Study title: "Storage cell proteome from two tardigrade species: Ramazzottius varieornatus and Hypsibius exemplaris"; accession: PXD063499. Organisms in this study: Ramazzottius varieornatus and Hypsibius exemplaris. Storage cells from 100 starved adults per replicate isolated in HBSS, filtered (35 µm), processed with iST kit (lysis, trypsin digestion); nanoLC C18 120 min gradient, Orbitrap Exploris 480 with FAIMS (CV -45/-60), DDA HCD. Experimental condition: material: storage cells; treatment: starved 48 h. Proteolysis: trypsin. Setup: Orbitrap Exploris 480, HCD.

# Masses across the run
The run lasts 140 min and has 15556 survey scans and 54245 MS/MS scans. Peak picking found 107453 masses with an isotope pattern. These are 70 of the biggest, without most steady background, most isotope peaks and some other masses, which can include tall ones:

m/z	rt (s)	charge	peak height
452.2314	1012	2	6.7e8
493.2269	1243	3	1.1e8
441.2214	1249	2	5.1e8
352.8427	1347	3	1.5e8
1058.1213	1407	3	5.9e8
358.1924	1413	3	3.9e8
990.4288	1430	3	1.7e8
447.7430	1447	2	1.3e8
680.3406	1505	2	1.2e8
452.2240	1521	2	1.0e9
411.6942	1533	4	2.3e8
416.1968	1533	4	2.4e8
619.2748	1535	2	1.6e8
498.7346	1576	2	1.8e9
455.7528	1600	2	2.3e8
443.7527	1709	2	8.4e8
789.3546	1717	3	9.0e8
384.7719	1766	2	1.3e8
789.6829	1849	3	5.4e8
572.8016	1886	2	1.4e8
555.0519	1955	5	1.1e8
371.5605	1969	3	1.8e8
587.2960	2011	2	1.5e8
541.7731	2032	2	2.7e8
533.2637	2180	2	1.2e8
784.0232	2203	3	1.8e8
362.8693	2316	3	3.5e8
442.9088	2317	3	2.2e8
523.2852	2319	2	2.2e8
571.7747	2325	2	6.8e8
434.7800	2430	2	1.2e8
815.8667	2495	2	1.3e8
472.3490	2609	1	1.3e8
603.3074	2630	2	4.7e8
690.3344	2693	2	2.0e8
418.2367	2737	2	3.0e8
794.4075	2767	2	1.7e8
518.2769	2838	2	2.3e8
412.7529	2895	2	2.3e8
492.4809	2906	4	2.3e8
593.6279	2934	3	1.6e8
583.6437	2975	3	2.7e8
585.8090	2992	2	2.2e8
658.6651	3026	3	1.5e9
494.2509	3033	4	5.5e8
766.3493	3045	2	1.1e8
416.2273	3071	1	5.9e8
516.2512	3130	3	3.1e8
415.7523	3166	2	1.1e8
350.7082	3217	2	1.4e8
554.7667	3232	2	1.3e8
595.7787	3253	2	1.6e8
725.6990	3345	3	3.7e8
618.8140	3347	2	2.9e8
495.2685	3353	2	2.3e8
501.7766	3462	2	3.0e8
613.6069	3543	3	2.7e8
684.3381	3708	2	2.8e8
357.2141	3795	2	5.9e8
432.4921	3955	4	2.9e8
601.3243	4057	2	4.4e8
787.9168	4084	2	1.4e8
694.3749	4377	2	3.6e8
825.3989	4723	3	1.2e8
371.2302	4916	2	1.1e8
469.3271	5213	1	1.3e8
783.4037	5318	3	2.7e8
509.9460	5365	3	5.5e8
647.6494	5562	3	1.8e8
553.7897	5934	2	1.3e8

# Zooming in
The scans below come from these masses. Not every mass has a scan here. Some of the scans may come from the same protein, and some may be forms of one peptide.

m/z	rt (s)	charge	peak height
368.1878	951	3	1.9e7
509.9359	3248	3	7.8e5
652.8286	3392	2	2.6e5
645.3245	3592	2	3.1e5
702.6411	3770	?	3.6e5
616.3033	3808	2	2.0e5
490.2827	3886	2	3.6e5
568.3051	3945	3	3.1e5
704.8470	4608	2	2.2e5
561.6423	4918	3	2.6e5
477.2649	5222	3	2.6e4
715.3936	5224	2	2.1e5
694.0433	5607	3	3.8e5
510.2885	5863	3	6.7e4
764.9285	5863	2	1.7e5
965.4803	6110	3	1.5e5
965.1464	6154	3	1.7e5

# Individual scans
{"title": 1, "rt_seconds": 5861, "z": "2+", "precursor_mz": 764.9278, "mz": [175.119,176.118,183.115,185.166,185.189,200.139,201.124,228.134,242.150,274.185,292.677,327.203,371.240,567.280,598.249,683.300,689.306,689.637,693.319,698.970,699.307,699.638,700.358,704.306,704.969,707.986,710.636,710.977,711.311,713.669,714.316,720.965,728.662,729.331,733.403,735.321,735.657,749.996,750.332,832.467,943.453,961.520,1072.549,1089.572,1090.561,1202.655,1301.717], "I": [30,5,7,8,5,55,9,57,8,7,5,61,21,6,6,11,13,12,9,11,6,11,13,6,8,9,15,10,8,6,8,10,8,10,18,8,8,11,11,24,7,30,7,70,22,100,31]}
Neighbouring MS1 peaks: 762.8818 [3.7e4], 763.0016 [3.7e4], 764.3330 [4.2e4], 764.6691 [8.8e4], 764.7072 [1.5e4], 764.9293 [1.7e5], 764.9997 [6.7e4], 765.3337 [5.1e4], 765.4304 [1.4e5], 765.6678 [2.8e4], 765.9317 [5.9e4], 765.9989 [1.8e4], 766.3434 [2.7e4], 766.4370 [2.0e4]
Interpretation: NLVLQEVNTFPRV 99%
Protein: mitogen-activated protein kinase (RvY_14333-1, A0A1D1VY89)
Fragment ions: 200.139 a2+, 228.134 b2+, 242.150 internal LQ, 274.185 y2+, 327.203 b3+, 371.240 y3+, 733.403 y6+, 832.467 y7+, 961.520 y8+, 1072.549 y9-NH3+, 1089.572 y9+, 1202.655 y10+, 1301.717 y11+

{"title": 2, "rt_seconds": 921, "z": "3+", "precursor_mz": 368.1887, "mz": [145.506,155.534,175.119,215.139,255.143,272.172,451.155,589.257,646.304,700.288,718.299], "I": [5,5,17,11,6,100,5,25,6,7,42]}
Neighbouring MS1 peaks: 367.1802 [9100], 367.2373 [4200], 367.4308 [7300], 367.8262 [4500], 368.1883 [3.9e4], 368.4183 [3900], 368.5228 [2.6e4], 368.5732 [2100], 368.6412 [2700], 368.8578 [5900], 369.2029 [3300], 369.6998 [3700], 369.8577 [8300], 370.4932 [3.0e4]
Interpretation: MSAIEGEIPR 55%
Protein: Uncharacterized protein (BV898_10531, A0A1W0WJA0, Hypsibius exemplaris), if the peptide is right
Fragment ions: 175.119 y1+, 255.143 y2-NH3+, 272.172 y2+, 589.257 b6+, 700.288 b7-H2O+, 718.299 b7+

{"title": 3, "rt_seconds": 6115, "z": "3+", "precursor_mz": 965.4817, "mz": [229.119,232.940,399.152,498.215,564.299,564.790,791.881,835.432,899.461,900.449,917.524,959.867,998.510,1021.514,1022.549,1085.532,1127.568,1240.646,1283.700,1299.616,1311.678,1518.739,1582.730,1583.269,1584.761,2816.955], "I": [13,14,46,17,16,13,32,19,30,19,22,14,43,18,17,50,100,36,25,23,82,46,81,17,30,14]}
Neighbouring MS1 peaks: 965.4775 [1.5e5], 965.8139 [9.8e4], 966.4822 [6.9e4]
Interpretation: SLERDQGIVEIAPDADVSYLM(+15.99)EGLTR via the M+1 peak 90%
Protein: dipeptidase E (RvY_08030-1, A0A1D1VCJ9)
Fragment ions: 229.119 internal VE, 399.152 internal PDAD, 498.215 internal PDADV, 564.299 b10++, 791.881 y14++, 835.432 y7+, 899.461 b8+, 998.510 b9+, 1085.532 y9+, 1127.568 b10+, 1240.646 b11+, 1283.700 a12+, 1299.616 y11+, 1311.678 b12+, 1518.739 y14-CH4SO+, 1582.730 y14+

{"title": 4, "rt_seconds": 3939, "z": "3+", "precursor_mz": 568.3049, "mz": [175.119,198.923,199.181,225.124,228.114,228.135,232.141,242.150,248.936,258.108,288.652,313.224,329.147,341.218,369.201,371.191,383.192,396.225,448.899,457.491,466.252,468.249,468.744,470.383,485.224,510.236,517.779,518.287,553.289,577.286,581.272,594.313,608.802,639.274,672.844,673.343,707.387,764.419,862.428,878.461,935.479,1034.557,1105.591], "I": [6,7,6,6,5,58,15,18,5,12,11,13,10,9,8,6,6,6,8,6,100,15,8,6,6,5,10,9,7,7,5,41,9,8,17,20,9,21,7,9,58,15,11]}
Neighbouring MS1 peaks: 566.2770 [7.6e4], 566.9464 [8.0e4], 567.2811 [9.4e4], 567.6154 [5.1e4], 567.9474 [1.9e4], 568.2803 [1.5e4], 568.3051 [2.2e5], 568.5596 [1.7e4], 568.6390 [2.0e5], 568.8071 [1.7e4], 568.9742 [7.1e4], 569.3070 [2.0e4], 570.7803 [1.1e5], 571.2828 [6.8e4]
Interpretation: GGLLQEAVGNGIQPHGR 99%
Protein: Uncharacterized protein (RvY_02256-1, A0A1D1UMV7)
Fragment ions: 175.119 y1+, 228.135 b3+, 232.141 y2+, 242.150 internal LQ, 258.108 internal QE, 313.224 a4+, 329.147 internal QEA, 341.218 b4+, 369.201 y3+, 371.191 internal LQE, 396.225 internal GIQP, 466.252 y4+, 468.249 y9++, 517.779 y10++, 577.286 y5-NH3+, 594.313 y5+, 672.844 y13-H2O++, 673.343 y13-NH3++, 707.387 y6+, 764.419 y7+, 878.461 y8+, 935.479 y9+, 1034.557 y10+, 1105.591 y11+

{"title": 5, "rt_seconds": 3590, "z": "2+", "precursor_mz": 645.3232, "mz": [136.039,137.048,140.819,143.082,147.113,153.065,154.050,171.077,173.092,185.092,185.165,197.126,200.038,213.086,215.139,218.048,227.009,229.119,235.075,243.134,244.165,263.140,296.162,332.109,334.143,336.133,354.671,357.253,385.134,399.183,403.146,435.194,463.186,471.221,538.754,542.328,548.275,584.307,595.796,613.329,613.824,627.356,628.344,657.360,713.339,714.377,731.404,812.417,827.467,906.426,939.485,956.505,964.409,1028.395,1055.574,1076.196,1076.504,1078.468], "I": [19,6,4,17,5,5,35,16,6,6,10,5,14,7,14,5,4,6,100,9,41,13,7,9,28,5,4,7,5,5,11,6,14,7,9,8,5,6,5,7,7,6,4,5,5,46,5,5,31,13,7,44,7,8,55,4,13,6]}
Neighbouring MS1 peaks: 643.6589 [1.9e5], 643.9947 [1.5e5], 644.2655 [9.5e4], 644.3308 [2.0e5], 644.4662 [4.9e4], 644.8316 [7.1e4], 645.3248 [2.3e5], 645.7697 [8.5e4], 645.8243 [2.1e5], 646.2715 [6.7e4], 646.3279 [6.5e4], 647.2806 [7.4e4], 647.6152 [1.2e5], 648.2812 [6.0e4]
Interpretation: SM(+15.99)VELGDANLPK 99%
Protein: Angiotensin-converting enzyme (RvY_13773, A0A1D1VP07)
Fragment ions: 147.113 y1+, 171.077 b2-CH4SO+, 215.139 internal EL-CO, 229.119 internal VE, 235.075 b2+, 243.134 internal EL, 244.165 y2+, 334.143 b3+, 357.253 y3+, 435.194 a4+, 463.186 b4+, 542.328 y5+, 613.329 parent-CH4SO++, 657.360 y6+, 714.377 y7+, 827.467 y8+, 939.485 y9-NH3+, 956.505 y9+, 1055.574 y10+

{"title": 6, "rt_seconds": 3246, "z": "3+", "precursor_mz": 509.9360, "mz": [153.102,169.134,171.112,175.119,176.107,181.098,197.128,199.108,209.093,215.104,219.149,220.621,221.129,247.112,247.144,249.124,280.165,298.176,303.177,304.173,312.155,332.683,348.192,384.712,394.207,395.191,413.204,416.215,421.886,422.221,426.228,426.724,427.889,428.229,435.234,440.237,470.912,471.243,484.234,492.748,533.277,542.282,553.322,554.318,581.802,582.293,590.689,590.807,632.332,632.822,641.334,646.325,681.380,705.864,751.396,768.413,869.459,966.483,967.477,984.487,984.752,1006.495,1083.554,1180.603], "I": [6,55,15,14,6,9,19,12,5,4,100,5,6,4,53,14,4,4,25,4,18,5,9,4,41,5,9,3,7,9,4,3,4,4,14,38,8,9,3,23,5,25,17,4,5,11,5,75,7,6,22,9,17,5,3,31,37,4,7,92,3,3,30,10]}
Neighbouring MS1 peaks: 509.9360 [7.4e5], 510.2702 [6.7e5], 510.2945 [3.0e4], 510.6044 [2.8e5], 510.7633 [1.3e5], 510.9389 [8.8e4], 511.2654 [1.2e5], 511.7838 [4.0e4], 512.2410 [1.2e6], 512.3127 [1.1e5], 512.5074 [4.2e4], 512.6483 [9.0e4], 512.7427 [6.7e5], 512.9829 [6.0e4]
Interpretation: VFTPVDTSQLHQR 99%
Protein: Angiotensin-converting enzyme (RvY_13773, A0A1D1VP07)
Fragment ions: 169.134 internal PV-CO, 171.112 internal TP-CO, 175.119 y1+, 181.098 internal TP-H2O, 197.128 internal PV, 199.108 internal TP, 215.104 internal VD, 219.149 a2+, 220.621 y3++, 221.129 internal FT-CO, 247.144 b2+, 249.124 internal FT, 280.165 internal TPV-H2O, 298.176 internal TPV, 303.177 y2+, 312.155 internal PVD, 332.683 y5-NH3++, 348.192 b3+, 384.712 y6++, 394.207 y10+++, 413.204 internal TPVD, 426.228 y7-H2O++, 426.724 y7-NH3++, 427.889 y11+++, 435.234 y7++, 440.237 y3+, 484.234 y8-NH3++, 492.748 y8++, 533.277 y9-H2O++, 542.282 y9++, 553.322 y4+, 581.802 y10-H2O++, 582.293 y10-NH3++, 590.807 y10++, 632.332 y11-H2O++, 632.822 y11-NH3++, 641.334 y11++, 681.380 y5+, 705.864 y12-H2O++, 768.413 y6+, 869.459 y7+, 966.483 y8-H2O+, 984.487 y8+, 1083.554 y9+, 1180.603 y10+

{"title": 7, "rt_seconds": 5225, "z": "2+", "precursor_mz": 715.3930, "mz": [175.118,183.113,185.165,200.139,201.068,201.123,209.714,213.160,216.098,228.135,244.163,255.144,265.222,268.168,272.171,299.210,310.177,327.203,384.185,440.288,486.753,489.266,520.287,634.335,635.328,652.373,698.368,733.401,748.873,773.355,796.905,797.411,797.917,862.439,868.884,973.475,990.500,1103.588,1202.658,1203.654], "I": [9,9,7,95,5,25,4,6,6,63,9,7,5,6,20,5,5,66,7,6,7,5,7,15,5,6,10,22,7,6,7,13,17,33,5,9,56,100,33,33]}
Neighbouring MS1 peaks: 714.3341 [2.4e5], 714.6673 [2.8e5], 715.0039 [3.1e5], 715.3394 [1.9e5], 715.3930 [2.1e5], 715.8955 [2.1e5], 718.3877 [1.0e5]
Relative to scan 1, the neutral mass is about 99.07 Da lighter. The peaks in common include that scan's b2+ and b3+. Moved by the same mass: that scan's y2+ to 175.118 (y1+ here), y3+ to 272.171 (y2+ here), y6+ to 634.335 (y5+ here), y7+ to 733.401 (y6+ here), y8+ to 862.439 (y7+ here).
Interpretation: NLVLQEVNTFPR 99%
Protein: mitogen-activated protein kinase (RvY_14333-1, A0A1D1VY89)
Fragment ions: 175.118 y1+, 185.165 internal LV-CO, 200.139 a2+, 213.160 internal LV, 216.098 internal NT, 228.135 b2+, 255.144 y2-NH3+, 272.171 y2+, 299.210 a3+, 310.177 b3-NH3+, 327.203 b3+, 440.288 b4+, 486.753 y8-H2O++, 520.287 y4+, 634.335 y5+, 733.401 y6+, 862.439 y7+, 973.475 y8-NH3+, 990.500 y8+, 1103.588 y9+, 1202.658 y10+, 1203.654 y10+ iso1

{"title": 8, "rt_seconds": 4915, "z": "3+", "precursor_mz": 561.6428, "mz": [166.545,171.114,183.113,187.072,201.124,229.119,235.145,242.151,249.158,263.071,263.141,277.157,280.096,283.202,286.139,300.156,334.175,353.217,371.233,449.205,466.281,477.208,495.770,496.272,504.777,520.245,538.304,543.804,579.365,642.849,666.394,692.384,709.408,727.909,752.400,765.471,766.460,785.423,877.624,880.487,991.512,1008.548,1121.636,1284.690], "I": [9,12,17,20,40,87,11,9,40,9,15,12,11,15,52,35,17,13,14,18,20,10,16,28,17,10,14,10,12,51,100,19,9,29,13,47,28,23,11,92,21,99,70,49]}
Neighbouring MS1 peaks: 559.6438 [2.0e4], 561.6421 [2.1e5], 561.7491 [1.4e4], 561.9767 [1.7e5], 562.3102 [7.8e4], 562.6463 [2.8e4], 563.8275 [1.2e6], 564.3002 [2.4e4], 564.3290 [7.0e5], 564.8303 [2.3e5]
Interpretation: IDAVYLQDVSLYRK 99%
Protein: Uncharacterized protein (RvY_02256-1, A0A1D1UMV7)
Fragment ions: 171.114 internal AV, 187.072 internal DA, 201.124 a2+, 229.119 b2+, 235.145 internal VY-CO, 242.151 internal LQ, 249.158 internal YL-CO, 263.141 internal VY, 277.157 internal YL, 286.139 internal DAV, 300.156 b3+, 334.175 internal AVY, 449.205 internal DAVY, 466.281 y3+, 495.770 y8-H2O++, 496.272 y8-NH3++, 504.777 y8++, 520.245 internal YLQD, 579.365 y4+, 642.849 y10++, 666.394 y5+, 692.384 y11++, 727.909 y12++, 765.471 y6+, 785.423 y13++, 880.487 y7+, 991.512 y8-NH3+, 1008.548 y8+, 1121.636 y9+, 1284.690 y10+

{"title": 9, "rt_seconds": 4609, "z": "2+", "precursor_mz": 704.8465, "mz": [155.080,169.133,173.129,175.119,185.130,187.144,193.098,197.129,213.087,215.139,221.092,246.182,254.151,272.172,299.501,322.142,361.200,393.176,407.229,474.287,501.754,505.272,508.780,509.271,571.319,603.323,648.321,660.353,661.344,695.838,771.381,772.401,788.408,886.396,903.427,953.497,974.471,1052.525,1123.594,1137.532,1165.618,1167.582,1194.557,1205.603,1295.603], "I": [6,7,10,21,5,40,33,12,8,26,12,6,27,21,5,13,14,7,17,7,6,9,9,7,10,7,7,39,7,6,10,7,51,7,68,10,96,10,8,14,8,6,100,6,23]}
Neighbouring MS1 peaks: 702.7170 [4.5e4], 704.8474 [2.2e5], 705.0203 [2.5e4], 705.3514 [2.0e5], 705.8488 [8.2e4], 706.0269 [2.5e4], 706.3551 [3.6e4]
Interpretation: LTGYADQGELWR 99%
Protein: Angiotensin-converting enzyme (RvY_13773, A0A1D1VP07)
Fragment ions: 175.119 y1+, 187.144 a2+, 193.098 internal GY-CO, 197.129 b2-H2O+, 215.139 b2+, 221.092 internal GY, 254.151 b3-H2O+, 322.142 internal TGY, 361.200 y2+, 393.176 internal TGYA, 474.287 y3+, 603.323 y4+, 660.353 y5+, 695.838 parent-H2O++, 771.381 y6-NH3+, 788.408 y6+, 886.396 y7-NH3+, 903.427 y7+, 974.471 y8+, 1137.532 y9+, 1194.557 y10+, 1295.603 y11+

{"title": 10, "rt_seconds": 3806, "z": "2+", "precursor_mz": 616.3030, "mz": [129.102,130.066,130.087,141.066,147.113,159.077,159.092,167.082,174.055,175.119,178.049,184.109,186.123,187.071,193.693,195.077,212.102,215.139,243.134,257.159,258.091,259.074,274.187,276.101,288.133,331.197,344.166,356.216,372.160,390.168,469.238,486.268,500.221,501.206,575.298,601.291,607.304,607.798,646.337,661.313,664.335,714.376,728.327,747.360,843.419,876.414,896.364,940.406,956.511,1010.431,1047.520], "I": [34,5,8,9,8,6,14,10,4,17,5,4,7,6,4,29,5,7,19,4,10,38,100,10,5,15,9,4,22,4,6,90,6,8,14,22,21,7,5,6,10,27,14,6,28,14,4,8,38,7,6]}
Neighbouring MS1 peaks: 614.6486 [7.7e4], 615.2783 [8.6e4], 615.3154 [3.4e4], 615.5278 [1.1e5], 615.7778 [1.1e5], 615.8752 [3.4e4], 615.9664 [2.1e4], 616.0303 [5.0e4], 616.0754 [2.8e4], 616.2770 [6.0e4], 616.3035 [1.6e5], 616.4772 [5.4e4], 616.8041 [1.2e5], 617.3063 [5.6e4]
Interpretation: QM(+15.99)LELDPDVR 99%
Protein: mitogen-activated protein kinase (RvY_14333-1, A0A1D1VY89)
Fragment ions: 175.119 y1+, 212.102 b2-CH4SO+, 215.139 internal LE-CO, 243.134 internal LE, 257.159 y2-NH3+, 258.091 b2-H2O+, 259.074 b2-NH3+, 274.187 y2+, 276.101 b2+, 356.216 internal LEL, 372.160 b3-NH3+, 390.168 internal M(+15.99)LE, 469.238 y4-NH3+, 486.268 y4+, 500.221 b4-H2O+, 501.206 b4-NH3+, 601.291 y5+, 607.304 parent-H2O++, 607.798 parent-NH3++, 714.376 y6+, 728.327 b6-H2O+, 843.419 y7+, 940.406 b8-H2O+, 956.511 y8+

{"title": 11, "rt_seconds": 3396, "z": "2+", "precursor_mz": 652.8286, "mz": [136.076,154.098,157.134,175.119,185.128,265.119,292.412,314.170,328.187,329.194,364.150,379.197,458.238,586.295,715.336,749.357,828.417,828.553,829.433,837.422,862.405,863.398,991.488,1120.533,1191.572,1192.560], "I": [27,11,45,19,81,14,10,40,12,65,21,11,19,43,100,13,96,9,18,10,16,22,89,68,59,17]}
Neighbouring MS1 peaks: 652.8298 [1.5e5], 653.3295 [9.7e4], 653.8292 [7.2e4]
Interpretation: IAEYLEQEPGR 99%
Protein: dipeptidase E (RvY_08030-1, A0A1D1VCJ9)
Fragment ions: 136.076 imm Y, 157.134 a2+, 175.119 y1+, 185.128 b2+, 314.170 b3+, 329.194 y3+, 364.150 internal AEY, 458.238 y4+, 586.295 y5+, 715.336 y6+, 828.417 y7+, 991.488 y8+, 1120.533 y9+, 1191.572 y10+

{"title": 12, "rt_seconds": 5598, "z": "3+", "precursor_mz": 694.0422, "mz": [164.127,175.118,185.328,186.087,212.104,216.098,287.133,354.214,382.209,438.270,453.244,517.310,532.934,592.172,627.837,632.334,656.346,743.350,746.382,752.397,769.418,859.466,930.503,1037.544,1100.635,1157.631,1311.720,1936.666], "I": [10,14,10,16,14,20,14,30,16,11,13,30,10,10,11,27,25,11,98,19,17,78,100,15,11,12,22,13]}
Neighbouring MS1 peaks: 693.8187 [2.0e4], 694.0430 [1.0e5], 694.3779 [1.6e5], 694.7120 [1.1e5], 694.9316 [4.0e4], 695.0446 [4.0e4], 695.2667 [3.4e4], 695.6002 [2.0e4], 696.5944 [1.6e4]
Interpretation: TNAAGQLIGPGGIAINDAGLTR 99%
Protein: MARVEL domain-containing protein (RvY_14932, A0A1D1VWN9)
Fragment ions: 175.118 y1+, 186.087 internal NA, 212.104 internal GPG, 216.098 b2+, 287.133 b3+, 517.310 y5+, 627.837 y13++, 632.334 y6+, 656.346 b7+, 746.382 y7+, 752.397 b8-NH3+, 769.418 b8+, 859.466 y8+, 930.503 y9+, 1037.544 b12+, 1157.631 y12+, 1311.720 y14+

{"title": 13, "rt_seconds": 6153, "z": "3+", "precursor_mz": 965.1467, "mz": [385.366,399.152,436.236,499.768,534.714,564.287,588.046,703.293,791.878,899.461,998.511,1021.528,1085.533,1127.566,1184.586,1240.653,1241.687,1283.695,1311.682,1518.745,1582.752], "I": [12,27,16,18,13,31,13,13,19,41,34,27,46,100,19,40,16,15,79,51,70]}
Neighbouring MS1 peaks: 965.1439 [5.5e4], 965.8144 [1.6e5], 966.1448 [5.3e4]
Interpretation: SLERDQGIVEIAPDADVSYLM(+15.99)EGLTR 90%
Protein: dipeptidase E (RvY_08030-1, A0A1D1VCJ9)
Fragment ions: 399.152 internal PDAD, 499.768 b9++, 564.287 b10++, 791.878 y14++, 899.461 b8+, 998.511 b9+, 1021.528 y9-CH4SO+, 1085.533 y9+, 1127.566 b10+, 1184.586 y10+, 1240.653 b11+, 1283.695 a12+, 1311.682 b12+, 1518.745 y14-CH4SO+, 1582.752 y14+

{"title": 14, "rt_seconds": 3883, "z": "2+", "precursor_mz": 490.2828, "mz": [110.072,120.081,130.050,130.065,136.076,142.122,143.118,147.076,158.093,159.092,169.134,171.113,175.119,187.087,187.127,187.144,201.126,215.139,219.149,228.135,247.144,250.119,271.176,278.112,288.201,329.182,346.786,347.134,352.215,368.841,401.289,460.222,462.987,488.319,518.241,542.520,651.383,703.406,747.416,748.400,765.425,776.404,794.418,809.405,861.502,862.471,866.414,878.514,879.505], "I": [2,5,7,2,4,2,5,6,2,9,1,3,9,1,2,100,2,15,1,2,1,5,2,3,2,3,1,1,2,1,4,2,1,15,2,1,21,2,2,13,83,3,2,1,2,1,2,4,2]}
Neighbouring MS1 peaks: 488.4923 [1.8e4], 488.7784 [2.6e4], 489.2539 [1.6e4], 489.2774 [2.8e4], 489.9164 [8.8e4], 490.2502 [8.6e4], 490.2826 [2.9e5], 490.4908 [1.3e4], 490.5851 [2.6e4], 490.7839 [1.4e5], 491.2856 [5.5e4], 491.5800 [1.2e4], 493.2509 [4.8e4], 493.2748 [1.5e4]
Interpretation: TLNYSIIR 95%
Protein: MARVEL domain-containing protein (RvY_14932, A0A1D1VWN9)
Fragment ions: 136.076 imm Y, 158.093 y1-NH3+, 175.119 y1+, 187.144 a2+, 215.139 b2+, 228.135 internal LN, 250.119 internal NY-CO, 271.176 y2-NH3+, 278.112 internal NY, 288.201 y2+, 329.182 b3+, 401.289 y3+, 488.319 y4+, 651.383 y5+, 747.416 y6-H2O+, 748.400 y6-NH3+, 765.425 y6+, 878.514 y7+

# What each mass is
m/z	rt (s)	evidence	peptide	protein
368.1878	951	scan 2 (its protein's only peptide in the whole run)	MSAIEGEIPR (uncertain)	Uncharacterized protein (A0A1W0WJA0), if the peptide is right (rests on one peptide)
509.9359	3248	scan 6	VFTPVDTSQLHQR	Angiotensin-converting enzyme (A0A1D1VP07)
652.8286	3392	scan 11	IAEYLEQEPGR	dipeptidase E (A0A1D1VCJ9)
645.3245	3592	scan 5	SM(+15.99)VELGDANLPK	Angiotensin-converting enzyme (A0A1D1VP07)
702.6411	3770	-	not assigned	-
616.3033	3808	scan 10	QM(+15.99)LELDPDVR	mitogen-activated protein kinase (A0A1D1VY89)
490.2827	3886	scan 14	TLNYSIIR	MARVEL domain-containing protein (A0A1D1VWN9)
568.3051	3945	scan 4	GGLLQEAVGNGIQPHGR	Uncharacterized protein (A0A1D1UMV7)
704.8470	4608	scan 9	LTGYADQGELWR	Angiotensin-converting enzyme (A0A1D1VP07)
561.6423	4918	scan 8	IDAVYLQDVSLYRK	Uncharacterized protein (A0A1D1UMV7)
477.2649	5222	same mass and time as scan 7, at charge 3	NLVLQEVNTFPR	mitogen-activated protein kinase (A0A1D1VY89)
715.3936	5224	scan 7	NLVLQEVNTFPR	mitogen-activated protein kinase (A0A1D1VY89)
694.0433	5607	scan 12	TNAAGQLIGPGGIAINDAGLTR	MARVEL domain-containing protein (A0A1D1VWN9)
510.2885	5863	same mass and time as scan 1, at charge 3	NLVLQEVNTFPRV	mitogen-activated protein kinase (A0A1D1VY89)
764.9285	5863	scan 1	NLVLQEVNTFPRV	mitogen-activated protein kinase (A0A1D1VY89)
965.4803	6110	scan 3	SLERDQGIVEIAPDADVSYLM(+15.99)EGLTR via the M+1 peak	dipeptidase E (A0A1D1VCJ9)
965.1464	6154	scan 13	SLERDQGIVEIAPDADVSYLM(+15.99)EGLTR	dipeptidase E (A0A1D1VCJ9)

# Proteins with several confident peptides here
- Scans 1, 7 and 10: 3 peptides of mitogen-activated protein kinase (RvY_14333-1, A0A1D1VY89). These scans cover residues 309-318 and 362-374 of its 374 residues.
- Scans 3, 11 and 13: 2 peptides of dipeptidase E (RvY_08030-1, A0A1D1VCJ9). These scans cover residues 199-209 and 240-265 of its 277 residues.
- Scans 4 and 8: 2 peptides of Uncharacterized protein (RvY_02256-1, A0A1D1UMV7). These scans cover residues 115-128 and 134-150 of its 207 residues.
- Scans 5, 6 and 9: 3 peptides of Angiotensin-converting enzyme (RvY_13773, A0A1D1VP07). These scans cover residues 28-40, 133-144 and 241-252 of its 680 residues.
- Scans 12 and 14: 2 peptides of MARVEL domain-containing protein (RvY_14932, A0A1D1VWN9). These scans cover residues 8-15 and 172-193 of its 242 residues.